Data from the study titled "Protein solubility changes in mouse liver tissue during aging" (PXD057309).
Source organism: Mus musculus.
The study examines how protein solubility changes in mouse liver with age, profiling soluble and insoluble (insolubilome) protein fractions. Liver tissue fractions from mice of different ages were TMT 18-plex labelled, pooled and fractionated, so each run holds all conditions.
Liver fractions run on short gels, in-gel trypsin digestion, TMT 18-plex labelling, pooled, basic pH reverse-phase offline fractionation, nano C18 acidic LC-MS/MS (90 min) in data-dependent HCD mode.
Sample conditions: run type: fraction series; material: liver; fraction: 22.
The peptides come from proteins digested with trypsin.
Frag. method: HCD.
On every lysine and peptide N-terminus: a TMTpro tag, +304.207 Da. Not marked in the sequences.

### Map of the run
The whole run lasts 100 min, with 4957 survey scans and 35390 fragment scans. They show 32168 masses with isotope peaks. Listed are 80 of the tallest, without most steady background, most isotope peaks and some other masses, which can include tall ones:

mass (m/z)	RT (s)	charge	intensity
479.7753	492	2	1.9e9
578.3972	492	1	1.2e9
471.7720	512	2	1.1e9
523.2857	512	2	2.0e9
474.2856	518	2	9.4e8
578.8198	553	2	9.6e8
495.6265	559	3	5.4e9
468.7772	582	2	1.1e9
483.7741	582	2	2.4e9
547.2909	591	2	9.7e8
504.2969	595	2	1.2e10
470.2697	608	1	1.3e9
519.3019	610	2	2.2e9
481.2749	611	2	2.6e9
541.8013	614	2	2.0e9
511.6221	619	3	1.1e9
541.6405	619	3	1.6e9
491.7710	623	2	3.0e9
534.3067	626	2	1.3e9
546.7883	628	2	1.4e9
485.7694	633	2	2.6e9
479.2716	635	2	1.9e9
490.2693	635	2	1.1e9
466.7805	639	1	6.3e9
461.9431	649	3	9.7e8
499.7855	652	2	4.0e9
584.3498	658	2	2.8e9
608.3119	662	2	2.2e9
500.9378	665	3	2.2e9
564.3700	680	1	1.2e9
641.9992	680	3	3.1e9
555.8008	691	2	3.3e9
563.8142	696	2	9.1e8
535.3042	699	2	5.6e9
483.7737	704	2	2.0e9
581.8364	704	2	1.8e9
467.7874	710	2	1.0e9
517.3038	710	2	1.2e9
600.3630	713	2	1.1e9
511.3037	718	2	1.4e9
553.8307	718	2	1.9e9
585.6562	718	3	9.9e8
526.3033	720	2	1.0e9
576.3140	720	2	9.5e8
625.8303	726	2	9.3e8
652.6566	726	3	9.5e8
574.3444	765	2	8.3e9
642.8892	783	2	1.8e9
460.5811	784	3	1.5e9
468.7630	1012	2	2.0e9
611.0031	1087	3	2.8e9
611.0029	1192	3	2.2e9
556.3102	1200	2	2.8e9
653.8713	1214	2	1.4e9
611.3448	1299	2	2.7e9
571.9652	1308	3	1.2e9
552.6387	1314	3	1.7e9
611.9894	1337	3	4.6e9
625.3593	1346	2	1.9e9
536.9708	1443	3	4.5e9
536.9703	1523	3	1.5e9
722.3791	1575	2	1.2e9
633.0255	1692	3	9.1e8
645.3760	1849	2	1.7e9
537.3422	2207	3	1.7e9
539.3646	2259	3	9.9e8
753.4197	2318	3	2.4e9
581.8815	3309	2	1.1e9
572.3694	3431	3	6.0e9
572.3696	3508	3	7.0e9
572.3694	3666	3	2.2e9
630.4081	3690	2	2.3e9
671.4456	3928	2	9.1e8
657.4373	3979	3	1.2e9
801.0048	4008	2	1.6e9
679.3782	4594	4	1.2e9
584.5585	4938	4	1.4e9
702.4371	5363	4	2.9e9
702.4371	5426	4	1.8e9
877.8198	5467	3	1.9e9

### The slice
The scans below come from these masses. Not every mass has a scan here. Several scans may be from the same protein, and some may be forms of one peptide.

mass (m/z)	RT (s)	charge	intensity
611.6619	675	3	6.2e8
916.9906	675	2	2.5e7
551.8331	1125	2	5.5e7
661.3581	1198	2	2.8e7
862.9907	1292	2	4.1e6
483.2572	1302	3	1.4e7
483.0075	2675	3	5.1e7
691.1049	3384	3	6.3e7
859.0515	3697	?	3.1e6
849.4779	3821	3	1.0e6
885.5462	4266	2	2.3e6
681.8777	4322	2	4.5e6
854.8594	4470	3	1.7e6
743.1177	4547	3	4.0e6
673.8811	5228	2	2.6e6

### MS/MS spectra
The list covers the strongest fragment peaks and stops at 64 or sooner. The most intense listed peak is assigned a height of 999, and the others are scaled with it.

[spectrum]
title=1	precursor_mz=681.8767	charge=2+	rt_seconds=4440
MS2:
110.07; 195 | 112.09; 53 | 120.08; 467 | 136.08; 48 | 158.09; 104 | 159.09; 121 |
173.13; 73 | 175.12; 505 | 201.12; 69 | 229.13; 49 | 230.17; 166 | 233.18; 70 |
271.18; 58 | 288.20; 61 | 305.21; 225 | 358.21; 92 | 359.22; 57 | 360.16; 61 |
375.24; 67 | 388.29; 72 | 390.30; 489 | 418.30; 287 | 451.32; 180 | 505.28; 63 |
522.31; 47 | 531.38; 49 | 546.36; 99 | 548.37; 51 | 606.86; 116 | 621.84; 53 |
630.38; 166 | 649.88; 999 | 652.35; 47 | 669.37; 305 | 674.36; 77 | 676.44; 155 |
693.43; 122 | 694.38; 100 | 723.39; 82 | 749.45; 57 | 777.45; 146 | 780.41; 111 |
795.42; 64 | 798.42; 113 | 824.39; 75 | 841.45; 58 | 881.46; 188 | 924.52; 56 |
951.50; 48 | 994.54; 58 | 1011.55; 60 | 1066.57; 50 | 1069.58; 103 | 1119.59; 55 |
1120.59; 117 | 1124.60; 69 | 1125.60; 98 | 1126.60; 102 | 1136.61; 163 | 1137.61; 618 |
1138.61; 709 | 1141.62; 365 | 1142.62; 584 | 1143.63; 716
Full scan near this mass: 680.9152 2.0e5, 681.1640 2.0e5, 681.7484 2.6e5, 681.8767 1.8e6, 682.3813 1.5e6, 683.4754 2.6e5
Sequence: IM(ox)EFFSLR
Conf.: high
Interpreted peaks:
ion	m/z
imm(R-NH3)	112.09
imm(F)	120.08
y1-NH3	158.09
y1	175.12
y2-NH3	271.18
y2	288.20
cleaved tag	305.21
y3-NH3	358.21
y3	375.24
a1	390.30
b1	418.30
y4-NH3	505.28
y4	522.31
b3-CH4SO	630.38
precursor-CH4SO^2	649.88
y5-NH3	652.35
y5	669.37
b3	694.38
b4-CH4SO	777.45
y6-H2O	780.41
y6	798.42
b4	841.45
y7-CH4SO	881.46
b5-CH4SO	924.52
b6-CH4SO	1011.55

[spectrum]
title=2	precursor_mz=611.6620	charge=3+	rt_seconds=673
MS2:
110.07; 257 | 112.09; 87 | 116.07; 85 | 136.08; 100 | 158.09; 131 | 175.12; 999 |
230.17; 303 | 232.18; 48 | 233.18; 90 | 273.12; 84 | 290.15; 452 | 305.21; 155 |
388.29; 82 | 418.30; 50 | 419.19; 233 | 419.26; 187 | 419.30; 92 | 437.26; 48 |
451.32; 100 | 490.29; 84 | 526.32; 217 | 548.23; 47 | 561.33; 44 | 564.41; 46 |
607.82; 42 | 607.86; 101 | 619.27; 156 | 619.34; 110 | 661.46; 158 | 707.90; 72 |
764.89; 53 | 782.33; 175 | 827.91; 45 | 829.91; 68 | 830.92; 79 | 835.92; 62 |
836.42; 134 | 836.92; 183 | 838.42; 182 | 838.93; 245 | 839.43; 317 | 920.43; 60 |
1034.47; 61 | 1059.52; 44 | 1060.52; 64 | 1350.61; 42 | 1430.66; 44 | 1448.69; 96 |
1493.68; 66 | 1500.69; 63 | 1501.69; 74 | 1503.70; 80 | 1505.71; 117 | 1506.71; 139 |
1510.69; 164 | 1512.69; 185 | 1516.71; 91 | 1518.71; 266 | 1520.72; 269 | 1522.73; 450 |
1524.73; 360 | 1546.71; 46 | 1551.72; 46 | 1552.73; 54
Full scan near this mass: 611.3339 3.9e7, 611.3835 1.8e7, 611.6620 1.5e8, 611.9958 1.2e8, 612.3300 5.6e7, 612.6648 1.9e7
Sequence: NAEKYAEEDR
Conf.: high
Interpreted peaks:
ion	m/z
imm(R-NH3)	112.09
imm(Y)	136.08
y1-NH3	158.09
y1	175.12
y2-NH3	273.12
y2	290.15
cleaved tag	305.21
y3	419.19
b1	419.26
b2	490.29
b4^2	526.32
y4	548.23
y7^2	607.82
b5^2	607.86
y5	619.27
b3	619.34
b7^2	707.90
y6	782.33
Probable second peptide in the scan: GAQEDDNHPLK (3+, m/z 611.33): y1 451.32, b3 561.33, y2 564.41, y3 661.46, b6 920.43, b7 1034.47

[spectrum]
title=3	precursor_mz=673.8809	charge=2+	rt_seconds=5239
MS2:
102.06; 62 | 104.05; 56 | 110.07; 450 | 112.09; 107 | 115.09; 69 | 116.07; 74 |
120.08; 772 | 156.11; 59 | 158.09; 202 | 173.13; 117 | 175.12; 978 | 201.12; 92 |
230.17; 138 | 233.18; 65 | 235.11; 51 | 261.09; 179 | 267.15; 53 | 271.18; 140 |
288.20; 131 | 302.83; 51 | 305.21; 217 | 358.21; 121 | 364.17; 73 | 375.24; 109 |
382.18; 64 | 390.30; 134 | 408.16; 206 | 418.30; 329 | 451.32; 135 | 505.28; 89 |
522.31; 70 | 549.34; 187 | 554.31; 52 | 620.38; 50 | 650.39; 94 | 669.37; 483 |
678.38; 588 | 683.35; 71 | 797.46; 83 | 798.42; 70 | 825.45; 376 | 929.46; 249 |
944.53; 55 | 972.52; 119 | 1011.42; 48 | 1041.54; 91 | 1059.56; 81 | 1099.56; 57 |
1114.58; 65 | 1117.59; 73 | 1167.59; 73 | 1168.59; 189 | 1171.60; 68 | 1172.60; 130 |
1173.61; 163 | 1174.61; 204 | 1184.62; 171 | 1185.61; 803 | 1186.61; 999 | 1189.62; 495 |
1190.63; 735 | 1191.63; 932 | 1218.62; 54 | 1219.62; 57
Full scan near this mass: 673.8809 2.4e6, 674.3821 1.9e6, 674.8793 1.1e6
Against scan 1, this peptide measures about 15.99 Da lighter. Recurring here: that scan's b1, y1, y2, y3, y4, y5 and y6. Moved by the same mass: that scan's b3 to 678.38, b4 to 825.45.
Sequence: IMEFFSLR
Conf.: high
Interpreted peaks:
ion	m/z
imm(E)	102.06
imm(M)	104.05
imm(R-NH3)	112.09
imm(F)	120.08
y1-NH3	158.09
SL-CO internal	173.13
y1	175.12
SL internal	201.12
FS internal	235.11
ME internal	261.09
y2-NH3	271.18
y2	288.20
cleaved tag	305.21
y3-NH3	358.21
FFS-H2O internal	364.17
y3	375.24
FFS internal	382.18
a1	390.30
MEF internal	408.16
b1	418.30
y4-NH3	505.28
y4	522.31
b2	549.34
a3	650.39
y5	669.37
b3	678.38
a4	797.46
y6	798.42
b4	825.45
y7	929.46
a5	944.53
b5	972.52
b6-H2O	1041.54
b6	1059.56

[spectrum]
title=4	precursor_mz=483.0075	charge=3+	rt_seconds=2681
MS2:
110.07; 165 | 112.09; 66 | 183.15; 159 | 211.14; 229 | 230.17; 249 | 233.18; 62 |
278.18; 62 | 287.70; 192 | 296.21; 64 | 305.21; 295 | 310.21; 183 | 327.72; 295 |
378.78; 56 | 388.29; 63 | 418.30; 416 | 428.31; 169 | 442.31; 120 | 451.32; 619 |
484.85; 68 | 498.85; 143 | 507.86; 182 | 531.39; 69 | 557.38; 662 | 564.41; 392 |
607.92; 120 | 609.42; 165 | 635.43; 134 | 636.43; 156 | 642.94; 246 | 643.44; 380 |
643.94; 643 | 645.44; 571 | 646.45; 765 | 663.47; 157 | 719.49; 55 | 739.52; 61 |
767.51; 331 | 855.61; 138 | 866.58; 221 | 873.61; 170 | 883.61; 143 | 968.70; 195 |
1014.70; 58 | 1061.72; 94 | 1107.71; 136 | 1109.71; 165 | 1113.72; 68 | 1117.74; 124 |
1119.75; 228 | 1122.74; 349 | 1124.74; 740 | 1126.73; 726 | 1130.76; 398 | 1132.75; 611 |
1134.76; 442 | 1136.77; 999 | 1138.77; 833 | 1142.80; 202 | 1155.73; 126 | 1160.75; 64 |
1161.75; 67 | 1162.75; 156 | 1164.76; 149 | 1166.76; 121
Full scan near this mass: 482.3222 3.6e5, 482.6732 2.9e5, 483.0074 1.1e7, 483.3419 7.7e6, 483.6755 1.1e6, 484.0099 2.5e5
Sequence: LRPLVIK
Conf.: high
Interpreted peaks:
ion	m/z
imm(R-NH3)	112.09
b2^2	287.70
cleaved tag	305.21
PLV internal	310.21
b3-NH3^2	327.72
b1	418.30
b5^2	442.31
y1	451.32
b6^2	498.85
b2-NH3	557.38
y2	564.41
y3-NH3	646.45
y3	663.47
b4-NH3	767.51
a5	855.61
b5-NH3	866.58
y5	873.61
b5	883.61

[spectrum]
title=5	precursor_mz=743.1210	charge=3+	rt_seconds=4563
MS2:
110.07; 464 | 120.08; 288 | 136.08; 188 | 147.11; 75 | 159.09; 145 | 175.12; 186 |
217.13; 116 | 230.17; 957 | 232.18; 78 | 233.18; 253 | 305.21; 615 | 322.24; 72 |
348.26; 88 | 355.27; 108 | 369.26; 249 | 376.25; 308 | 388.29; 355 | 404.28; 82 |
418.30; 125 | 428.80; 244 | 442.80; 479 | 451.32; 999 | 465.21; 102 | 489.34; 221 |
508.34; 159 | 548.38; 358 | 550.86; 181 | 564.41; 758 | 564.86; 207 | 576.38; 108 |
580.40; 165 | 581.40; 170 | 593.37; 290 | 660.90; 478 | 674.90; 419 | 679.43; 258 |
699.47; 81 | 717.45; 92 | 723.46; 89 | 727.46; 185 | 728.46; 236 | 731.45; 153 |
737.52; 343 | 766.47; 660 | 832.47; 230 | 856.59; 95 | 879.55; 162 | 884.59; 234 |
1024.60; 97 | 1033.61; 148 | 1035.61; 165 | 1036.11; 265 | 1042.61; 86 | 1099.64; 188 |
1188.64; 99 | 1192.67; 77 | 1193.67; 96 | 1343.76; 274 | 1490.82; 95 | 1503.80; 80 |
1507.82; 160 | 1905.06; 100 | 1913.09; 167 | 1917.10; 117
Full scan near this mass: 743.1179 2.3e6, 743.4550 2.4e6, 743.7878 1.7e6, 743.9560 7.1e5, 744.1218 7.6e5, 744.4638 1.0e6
Sequence: KFPFGYISDLK
Conf.: high
Interpreted peaks:
ion	m/z
imm(F)	120.08
imm(Y)	136.08
cleaved tag	305.21
b1^2	369.26
b2^2	442.80
y1	451.32
PFGY internal	465.21
y2	564.41
b4^2	564.86
b5^2	593.37
b6^2	674.90
y3	679.43
b7^2	731.45
b1	737.52
y4	766.47
b9^2	832.47
a2	856.59
y5	879.55
b2	884.59
y6-H2O	1024.60
y6	1042.61
y7	1099.64
y9	1343.76
y10	1490.82

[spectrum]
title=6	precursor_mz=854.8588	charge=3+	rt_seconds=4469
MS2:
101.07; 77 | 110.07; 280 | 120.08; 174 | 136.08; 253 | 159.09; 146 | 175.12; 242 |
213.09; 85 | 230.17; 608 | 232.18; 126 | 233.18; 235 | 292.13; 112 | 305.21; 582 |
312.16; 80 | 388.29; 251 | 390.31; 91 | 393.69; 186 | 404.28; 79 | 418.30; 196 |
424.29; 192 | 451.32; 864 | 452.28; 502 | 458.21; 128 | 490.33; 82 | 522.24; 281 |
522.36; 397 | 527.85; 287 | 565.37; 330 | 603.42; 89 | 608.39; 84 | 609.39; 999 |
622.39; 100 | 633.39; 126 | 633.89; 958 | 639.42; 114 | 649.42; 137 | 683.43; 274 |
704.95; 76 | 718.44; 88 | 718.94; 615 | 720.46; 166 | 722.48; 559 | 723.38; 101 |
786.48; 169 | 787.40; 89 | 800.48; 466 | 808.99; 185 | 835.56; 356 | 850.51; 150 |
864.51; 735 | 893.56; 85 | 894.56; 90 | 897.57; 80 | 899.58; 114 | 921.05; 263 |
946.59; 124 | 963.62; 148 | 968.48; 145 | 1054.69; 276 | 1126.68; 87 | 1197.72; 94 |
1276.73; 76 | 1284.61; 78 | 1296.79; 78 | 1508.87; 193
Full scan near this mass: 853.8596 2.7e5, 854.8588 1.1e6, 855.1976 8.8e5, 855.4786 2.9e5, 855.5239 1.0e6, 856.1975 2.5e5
Sequence: FIGKPDVAYQLISAK
Conf.: high
Interpreted peaks:
ion	m/z
imm(Q)	101.07
imm(F)	120.08
imm(Y)	136.08
PD internal	213.09
YQ internal	292.13
cleaved tag	305.21
PDV internal	312.16
a1	424.29
y1	451.32
b1	452.28
GK internal	490.33
y2	522.36
b4^2	527.85
b2	565.37
IGK internal	603.42
y3	609.39
b3	622.39
b6^2	633.89
b7^2	683.43
b8^2	718.94
y4	722.48
b9^2	800.48
y5	835.56
b10^2	864.51
b11^2	921.05
y6-NH3	946.59
y6	963.62
b4	1054.69
y7	1126.68
y8	1197.72
y9	1296.79
y11	1508.87

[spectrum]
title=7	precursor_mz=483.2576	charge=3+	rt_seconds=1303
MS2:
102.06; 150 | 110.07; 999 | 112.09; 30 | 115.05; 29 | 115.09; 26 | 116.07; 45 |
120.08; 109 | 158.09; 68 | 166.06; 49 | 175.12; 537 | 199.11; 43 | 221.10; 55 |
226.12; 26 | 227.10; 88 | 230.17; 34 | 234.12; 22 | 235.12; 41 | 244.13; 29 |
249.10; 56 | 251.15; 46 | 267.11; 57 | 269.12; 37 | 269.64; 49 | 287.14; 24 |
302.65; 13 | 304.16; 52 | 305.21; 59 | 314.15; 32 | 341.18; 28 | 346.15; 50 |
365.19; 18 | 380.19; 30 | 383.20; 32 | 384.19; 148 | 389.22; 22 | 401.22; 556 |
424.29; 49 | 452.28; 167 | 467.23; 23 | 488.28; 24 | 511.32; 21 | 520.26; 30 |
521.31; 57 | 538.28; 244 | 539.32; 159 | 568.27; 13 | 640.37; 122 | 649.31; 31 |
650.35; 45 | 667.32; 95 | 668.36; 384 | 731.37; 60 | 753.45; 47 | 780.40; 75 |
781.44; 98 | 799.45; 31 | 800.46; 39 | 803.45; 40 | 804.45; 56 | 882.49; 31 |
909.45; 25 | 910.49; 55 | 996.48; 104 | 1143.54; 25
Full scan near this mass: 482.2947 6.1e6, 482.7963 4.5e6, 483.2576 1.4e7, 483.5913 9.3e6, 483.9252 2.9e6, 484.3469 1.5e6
Sequence: FSELEHPER
Conf.: high
Interpreted peaks:
ion	m/z
imm(E)	102.06
imm(H)	110.07
imm(R-NH3)	112.09
imm(F)	120.08
y1-NH3	158.09
y1	175.12
PE-CO internal	199.11
PE internal	227.10
HP internal	235.12
EH-H2O internal	249.10
EH internal	267.11
y4^2	269.64
y2-NH3	287.14
y2	304.16
cleaved tag	305.21
LEH internal	380.19
y3-H2O	383.20
y3-NH3	384.19
y3	401.22
a1	424.29
b1	452.28
a2	511.32
y4-H2O	520.26
b2-H2O	521.31
y4	538.28
b2	539.32
a3	640.37
y5-H2O	649.31
b3-H2O	650.35
y5	667.32
b3	668.36
a4	753.45
y6	780.40
b4	781.44
a5	882.49
y7	909.45
b5	910.49
y8	996.48

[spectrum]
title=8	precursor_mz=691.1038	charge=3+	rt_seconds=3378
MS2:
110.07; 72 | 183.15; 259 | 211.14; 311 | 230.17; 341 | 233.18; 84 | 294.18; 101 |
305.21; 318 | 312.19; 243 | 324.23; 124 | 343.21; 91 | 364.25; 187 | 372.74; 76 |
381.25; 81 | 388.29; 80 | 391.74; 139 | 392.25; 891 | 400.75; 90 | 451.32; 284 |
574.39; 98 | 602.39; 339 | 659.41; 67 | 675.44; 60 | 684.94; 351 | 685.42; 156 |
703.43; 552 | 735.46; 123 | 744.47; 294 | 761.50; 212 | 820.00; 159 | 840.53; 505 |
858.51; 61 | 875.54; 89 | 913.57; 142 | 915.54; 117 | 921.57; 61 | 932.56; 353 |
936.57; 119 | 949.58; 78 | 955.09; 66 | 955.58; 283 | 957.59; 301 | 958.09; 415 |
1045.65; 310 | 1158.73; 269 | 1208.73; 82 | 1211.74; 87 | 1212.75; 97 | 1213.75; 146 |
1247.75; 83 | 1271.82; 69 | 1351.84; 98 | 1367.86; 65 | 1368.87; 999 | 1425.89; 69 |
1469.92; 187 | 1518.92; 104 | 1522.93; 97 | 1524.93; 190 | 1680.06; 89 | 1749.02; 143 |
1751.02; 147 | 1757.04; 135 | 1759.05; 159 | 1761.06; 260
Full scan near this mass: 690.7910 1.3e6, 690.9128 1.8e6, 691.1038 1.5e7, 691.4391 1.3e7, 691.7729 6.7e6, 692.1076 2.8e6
Sequence: SPLTPILLGNPGRK
Conf.: high
Interpreted peaks:
ion	m/z
PL-CO internal	183.15
PL internal	211.14
PLT-H2O internal	294.18
cleaved tag	305.21
PLT internal	312.19
PIL internal	324.23
a1	364.25
y4-NH3^2	372.74
y4^2	381.25
b1	392.25
y1	451.32
a3	574.39
b3	602.39
a4	675.44
y10^2	684.94
precursor-NH3^3	685.42
b4	703.43
y11^2	735.46
y4-NH3	744.47
y4	761.50
y13^2	840.53
y5-NH3	858.51
y5	875.54
b6	913.57
y6-NH3	915.54
y6	932.56
y7	1045.65
y8	1158.73
y9	1271.82
y10-NH3	1351.84
y10	1368.87
y11	1469.92
y13	1680.06

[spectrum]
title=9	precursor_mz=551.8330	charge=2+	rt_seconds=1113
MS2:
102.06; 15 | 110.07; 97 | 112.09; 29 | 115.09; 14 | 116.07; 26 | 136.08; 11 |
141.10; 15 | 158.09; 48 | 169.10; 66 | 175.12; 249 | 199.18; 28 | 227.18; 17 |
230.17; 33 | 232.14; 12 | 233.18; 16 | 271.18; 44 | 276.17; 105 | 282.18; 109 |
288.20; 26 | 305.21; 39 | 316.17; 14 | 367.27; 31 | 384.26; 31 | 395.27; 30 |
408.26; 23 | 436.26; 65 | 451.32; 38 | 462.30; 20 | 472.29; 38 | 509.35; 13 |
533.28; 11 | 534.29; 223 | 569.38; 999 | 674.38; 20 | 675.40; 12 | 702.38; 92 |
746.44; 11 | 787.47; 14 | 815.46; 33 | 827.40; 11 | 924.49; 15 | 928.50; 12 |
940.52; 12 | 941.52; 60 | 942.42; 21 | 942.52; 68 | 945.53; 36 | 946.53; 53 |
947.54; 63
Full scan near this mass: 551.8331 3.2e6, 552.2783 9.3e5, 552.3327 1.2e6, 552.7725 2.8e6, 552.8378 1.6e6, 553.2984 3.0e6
Sequence: GGDPALIR
Conf.: high
Interpreted peaks:
ion	m/z
imm(R-NH3)	112.09
PA-CO internal	141.10
y1-NH3	158.09
PA internal	169.10
y1	175.12
LI-CO internal	199.18
LI internal	227.18
y2-NH3	271.18
PAL internal	282.18
y2	288.20
cleaved tag	305.21
y3-NH3	384.26
PALI internal	395.27
b3	534.29
y5	569.38
a5	674.38
b5	702.38
a6	787.47
b6	815.46

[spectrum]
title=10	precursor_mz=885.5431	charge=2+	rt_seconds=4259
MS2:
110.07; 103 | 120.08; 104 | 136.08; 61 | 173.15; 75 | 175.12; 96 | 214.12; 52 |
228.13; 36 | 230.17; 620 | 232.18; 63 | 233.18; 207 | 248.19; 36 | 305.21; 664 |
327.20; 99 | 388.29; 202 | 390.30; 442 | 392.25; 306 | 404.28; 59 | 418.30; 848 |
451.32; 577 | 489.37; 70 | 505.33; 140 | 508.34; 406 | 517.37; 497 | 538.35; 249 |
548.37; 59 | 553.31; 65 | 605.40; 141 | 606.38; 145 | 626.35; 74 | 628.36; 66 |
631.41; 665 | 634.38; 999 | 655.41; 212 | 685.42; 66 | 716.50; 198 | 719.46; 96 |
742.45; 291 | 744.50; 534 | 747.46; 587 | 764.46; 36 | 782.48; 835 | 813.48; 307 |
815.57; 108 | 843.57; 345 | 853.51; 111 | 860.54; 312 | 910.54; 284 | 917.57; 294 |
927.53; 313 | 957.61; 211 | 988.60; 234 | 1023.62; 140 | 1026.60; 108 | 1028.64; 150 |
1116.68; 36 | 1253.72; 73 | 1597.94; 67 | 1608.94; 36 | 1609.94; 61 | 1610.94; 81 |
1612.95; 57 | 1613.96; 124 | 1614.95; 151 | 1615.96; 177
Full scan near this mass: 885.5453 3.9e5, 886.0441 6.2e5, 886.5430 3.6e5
Sequence: LVNLVNASFGK
Conf.: high
Interpreted peaks:
ion	m/z
imm(F)	120.08
VN internal	214.12
NL internal	228.13
cleaved tag	305.21
VNL internal	327.20
a1	390.30
b1	418.30
y1	451.32
a2	489.37
y2	508.34
b2	517.37
b3	631.41
y3	655.41
a4	716.50
y4	742.45
b4	744.50
y5	813.48
a5	815.57
b5	843.57
y6	927.53
b6	957.61
y7	1026.60
b7	1028.64
y9	1253.72

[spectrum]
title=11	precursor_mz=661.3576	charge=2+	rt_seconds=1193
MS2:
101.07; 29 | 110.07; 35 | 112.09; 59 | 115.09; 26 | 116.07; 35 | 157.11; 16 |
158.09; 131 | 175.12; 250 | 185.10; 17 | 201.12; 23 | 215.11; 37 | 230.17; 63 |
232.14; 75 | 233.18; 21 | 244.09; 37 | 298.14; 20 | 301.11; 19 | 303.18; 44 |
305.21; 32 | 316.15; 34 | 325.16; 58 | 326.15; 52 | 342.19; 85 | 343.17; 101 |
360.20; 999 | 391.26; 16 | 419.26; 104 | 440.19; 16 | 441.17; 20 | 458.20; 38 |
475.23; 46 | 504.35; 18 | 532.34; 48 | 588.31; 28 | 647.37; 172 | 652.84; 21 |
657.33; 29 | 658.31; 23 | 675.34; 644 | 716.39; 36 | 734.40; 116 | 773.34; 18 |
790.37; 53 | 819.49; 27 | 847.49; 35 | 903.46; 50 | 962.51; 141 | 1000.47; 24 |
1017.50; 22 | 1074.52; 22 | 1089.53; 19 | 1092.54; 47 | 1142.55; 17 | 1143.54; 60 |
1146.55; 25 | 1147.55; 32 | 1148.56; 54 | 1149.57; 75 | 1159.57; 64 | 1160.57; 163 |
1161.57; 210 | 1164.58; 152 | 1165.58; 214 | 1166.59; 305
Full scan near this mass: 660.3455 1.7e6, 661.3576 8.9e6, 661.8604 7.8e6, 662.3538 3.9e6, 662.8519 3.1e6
Sequence: NLDSLDQGR
Conf.: high
Interpreted peaks:
ion	m/z
imm(Q)	101.07
imm(R-NH3)	112.09
y1-H2O	157.11
y1-NH3	158.09
y1	175.12
SL internal	201.12
y2-NH3	215.11
y2	232.14
DQ internal	244.09
LDS-H2O internal	298.14
DQG internal	301.11
cleaved tag	305.21
LDS internal	316.15
y3-H2O	342.19
y3-NH3	343.17
y3	360.20
a1	391.26
b1	419.26
y4-NH3	458.20
y4	475.23
a2	504.35
b2	532.34
y5	588.31
b3	647.37
precursor-NH3^2	652.84
y6-H2O	657.33
y6-NH3	658.31
y6	675.34
b4-H2O	716.39
b4	734.40
y7-NH3	773.34
y7	790.37
a5	819.49
b5	847.49
y8	903.46
b6	962.51

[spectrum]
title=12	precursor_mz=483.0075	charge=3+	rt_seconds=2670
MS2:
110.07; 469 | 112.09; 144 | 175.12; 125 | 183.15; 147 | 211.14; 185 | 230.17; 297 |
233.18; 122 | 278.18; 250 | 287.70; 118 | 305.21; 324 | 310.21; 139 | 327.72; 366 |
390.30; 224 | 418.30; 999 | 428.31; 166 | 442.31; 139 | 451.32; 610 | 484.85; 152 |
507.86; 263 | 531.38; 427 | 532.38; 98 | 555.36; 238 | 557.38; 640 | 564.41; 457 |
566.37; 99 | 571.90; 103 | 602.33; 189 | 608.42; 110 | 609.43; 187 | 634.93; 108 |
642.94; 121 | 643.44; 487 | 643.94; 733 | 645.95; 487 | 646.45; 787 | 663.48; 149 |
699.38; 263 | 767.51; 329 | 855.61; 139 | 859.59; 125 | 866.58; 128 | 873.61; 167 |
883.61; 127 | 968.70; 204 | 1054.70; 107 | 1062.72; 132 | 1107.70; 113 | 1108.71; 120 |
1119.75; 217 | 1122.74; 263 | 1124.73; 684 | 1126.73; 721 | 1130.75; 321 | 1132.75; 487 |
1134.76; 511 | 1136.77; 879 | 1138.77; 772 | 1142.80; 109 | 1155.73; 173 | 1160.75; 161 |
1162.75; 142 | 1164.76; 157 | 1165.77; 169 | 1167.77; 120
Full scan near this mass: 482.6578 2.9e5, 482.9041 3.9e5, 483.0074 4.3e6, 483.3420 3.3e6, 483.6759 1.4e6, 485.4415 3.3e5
Same precursor as scan 4 and at about the same time. Recurring here: that scan's b1, b2^2, b5, b5^2, y1, y2, y3 and y5.
Sequence: LRPLVIK
Conf.: high
Interpreted peaks:
ion	m/z
imm(R-NH3)	112.09
b2^2	287.70
cleaved tag	305.21
PLV internal	310.21
b3-NH3^2	327.72
a1	390.30
b1	418.30
b5^2	442.31
y1	451.32
b2-NH3	557.38
y2	564.41
y3-NH3	646.45
y3	663.48
b4-NH3	767.51
a5	855.61
b5-NH3	866.58
y5	873.61
b5	883.61

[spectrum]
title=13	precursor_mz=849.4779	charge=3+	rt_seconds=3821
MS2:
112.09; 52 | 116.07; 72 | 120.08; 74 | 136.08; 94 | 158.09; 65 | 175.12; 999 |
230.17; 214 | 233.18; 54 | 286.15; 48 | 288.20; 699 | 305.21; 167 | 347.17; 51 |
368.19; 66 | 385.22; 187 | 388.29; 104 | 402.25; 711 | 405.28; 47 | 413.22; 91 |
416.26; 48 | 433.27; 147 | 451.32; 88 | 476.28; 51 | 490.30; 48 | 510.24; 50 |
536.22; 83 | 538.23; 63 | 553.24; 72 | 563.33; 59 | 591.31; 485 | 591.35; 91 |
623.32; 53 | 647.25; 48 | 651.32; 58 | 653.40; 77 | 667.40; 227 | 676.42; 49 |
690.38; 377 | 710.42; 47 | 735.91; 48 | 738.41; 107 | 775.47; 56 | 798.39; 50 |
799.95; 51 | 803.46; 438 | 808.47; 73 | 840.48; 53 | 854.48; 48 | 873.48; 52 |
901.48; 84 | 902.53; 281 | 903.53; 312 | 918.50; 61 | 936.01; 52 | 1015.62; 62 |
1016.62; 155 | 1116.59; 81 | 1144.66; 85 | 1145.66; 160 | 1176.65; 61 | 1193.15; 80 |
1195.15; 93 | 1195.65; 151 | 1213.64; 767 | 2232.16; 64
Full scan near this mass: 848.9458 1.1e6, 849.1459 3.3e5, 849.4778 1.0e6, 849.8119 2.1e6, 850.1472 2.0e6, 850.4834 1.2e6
Sequence: QGTFYKPGGYYLFLQR
Conf.: high
Interpreted peaks:
ion	m/z
imm(R-NH3)	112.09
imm(F)	120.08
imm(Y)	136.08
y1-NH3	158.09
y1	175.12
y2-NH3	286.15
cleaved tag	305.21
a1	405.28
y3	416.26
b1	433.27
b2	490.30
PGGYY internal	538.23
y4	563.33
b3	591.35
PGGYYL internal	651.32
b6^2	667.40
y5	676.42
a4	710.42
b8-NH3^2	735.91
b4	738.41
b10^2	854.48
a5	873.48
b5	901.48
b11^2	936.01
y9	1116.59
y10	1213.64

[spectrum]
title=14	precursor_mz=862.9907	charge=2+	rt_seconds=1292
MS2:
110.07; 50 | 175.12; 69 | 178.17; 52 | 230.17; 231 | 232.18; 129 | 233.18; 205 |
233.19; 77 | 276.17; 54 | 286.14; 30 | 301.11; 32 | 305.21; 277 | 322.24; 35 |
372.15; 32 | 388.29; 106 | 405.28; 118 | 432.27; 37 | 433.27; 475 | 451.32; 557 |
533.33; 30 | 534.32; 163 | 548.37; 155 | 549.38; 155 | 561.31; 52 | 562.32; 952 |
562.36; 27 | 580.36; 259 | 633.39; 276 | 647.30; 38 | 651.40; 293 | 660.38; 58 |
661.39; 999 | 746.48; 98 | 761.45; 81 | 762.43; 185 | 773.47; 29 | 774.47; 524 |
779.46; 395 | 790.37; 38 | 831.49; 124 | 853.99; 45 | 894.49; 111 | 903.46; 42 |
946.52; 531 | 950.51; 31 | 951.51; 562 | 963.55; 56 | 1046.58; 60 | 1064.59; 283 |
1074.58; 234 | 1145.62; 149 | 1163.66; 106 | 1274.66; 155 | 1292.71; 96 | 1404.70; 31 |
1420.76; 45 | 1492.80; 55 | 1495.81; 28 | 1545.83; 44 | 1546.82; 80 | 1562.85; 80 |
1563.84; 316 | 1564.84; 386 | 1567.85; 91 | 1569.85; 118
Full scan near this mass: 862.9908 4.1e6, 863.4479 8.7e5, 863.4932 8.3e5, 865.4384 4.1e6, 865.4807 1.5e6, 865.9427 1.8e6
Sequence: QEVIGDQAEK
Conf.: high
Interpreted peaks:
ion	m/z
IGD internal	286.14
GDQ internal	301.11
cleaved tag	305.21
GDQA internal	372.15
a1	405.28
b1	433.27
y1	451.32
a2	534.32
b2	562.32
y2-H2O	562.36
y2	580.36
a3	633.39
y3	651.40
b3	661.39
a4	746.48
y4-H2O	761.45
y4-NH3	762.43
b4	774.47
y4	779.46
b5	831.49
precursor-H2O^2	853.99
y5	894.49
b6	946.52
y6	951.51
y7-H2O	1046.58
y7	1064.59
b7	1074.58
b8	1145.62
y8	1163.66
b9	1274.66
y9	1292.71

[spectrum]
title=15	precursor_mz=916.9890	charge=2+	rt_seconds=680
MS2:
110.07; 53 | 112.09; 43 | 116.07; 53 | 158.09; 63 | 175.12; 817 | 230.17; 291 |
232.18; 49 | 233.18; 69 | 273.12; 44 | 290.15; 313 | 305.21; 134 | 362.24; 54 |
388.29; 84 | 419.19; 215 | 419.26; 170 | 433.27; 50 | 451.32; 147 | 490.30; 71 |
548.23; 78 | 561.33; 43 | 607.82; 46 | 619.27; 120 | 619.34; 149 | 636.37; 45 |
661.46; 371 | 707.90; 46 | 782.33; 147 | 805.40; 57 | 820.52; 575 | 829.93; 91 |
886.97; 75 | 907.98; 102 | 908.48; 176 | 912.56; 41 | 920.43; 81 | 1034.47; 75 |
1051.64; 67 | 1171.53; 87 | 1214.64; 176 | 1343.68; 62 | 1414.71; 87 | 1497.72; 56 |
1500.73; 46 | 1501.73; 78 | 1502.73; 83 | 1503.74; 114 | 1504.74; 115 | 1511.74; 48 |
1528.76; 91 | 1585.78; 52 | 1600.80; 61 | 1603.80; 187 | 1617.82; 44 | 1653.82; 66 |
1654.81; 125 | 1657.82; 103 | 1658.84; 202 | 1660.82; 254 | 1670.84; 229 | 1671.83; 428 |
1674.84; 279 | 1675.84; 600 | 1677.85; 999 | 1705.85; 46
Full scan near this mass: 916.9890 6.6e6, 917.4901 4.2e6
The same neutral mass as scan 2, in a different charge state and at about the same time. Recurring here: that scan's b7^2, y1, y2, y3, y4, y5, y6 and y7^2.
Sequence: NAEKYAEEDR
Conf.: high
Interpreted peaks:
ion	m/z
imm(R-NH3)	112.09
y1-NH3	158.09
y1	175.12
y2-NH3	273.12
y2	290.15
cleaved tag	305.21
y3	419.19
b1	419.26
b2	490.30
y4	548.23
y7^2	607.82
y5	619.27
b3	619.34
b7^2	707.90
y6	782.33
b9^2	829.93
precursor-H2O^2	907.98
precursor-NH3^2	908.48
b4	1051.64
y7	1214.64
y8	1343.68
y9	1414.71

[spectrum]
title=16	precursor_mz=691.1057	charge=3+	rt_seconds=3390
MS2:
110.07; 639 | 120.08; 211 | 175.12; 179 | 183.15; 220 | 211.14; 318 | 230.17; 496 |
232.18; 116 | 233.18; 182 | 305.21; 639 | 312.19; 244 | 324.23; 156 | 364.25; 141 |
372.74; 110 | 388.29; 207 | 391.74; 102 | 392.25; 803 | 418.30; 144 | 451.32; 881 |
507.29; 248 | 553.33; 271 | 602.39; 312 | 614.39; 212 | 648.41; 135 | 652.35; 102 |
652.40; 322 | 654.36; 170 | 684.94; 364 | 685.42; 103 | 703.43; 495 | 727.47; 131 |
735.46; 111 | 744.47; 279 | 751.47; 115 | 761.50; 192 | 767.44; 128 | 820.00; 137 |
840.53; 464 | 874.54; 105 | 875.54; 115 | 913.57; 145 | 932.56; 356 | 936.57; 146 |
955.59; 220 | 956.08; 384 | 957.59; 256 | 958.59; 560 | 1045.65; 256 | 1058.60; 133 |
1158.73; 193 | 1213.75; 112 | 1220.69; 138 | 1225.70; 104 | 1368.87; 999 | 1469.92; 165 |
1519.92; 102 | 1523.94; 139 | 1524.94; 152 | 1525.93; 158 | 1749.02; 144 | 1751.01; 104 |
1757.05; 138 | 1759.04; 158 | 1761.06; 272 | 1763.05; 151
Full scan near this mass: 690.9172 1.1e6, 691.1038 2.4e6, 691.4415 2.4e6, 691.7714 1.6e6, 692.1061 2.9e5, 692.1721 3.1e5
Same precursor as scan 8 and at about the same time. Shared peaks include scan 8's y6, y7, y8, y10, y10^2, y11, y11^2 and y13^2.
Sequence: SPLTPILLGNPGRK
Conf.: high
Interpreted peaks:
ion	m/z
PL-CO internal	183.15
PL internal	211.14
cleaved tag	305.21
PLT internal	312.19
PIL internal	324.23
a1	364.25
y4-NH3^2	372.74
b1	392.25
y1	451.32
b3	602.39
y10^2	684.94
precursor-NH3^3	685.42
b4	703.43
y11^2	735.46
y4-NH3	744.47
y4	761.50
y13^2	840.53
y5	875.54
b6	913.57
y6	932.56
y7	1045.65
y8	1158.73
y10	1368.87
y11	1469.92

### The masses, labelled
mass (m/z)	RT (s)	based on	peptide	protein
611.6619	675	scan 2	NAEKYAEEDR	Hspa9
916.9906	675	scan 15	NAEKYAEEDR	Hspa9
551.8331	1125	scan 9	GGDPALIR	Sars1
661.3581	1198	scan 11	NLDSLDQGR	Nags
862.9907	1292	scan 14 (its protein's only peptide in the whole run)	QEVIGDQAEK	Chd8 (or a close relative) (rests on one peptide)
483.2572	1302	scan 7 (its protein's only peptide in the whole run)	FSELEHPER	Tgfbr2 (rests on one peptide)
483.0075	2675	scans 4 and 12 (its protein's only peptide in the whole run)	LRPLVIK	Cebpa (or a close relative) (rests on one peptide)
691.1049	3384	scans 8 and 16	SPLTPILLGNPGRK	Hsd11b1
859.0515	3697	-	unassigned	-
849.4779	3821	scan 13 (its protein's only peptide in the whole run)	QGTFYKPGGYYLFLQR	Gbp1 (rests on one peptide)
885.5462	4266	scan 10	LVNLVNASFGK	Nags
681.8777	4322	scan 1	IM(ox)EFFSLR	Hsd11b1
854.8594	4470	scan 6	FIGKPDVAYQLISAK	Snap47
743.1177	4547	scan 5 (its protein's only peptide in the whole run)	KFPFGYISDLK	Serpinb1a (or a close relative) (rests on one peptide)
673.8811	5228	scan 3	IMEFFSLR	Hsd11b1

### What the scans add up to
- Scans 1, 3, 8 and 16: 2 peptides of 11-beta-hydroxysteroid dehydrogenase 1 (Hsd11b1, P50172). These scans cover residues 261-282 of its 292 residues.
- Scans 10 and 11: 2 peptides of N-acetylglutamate synthase, mitochondrial (Nags, Q8R4H7). These scans cover residues 375-394 of its 527 residues.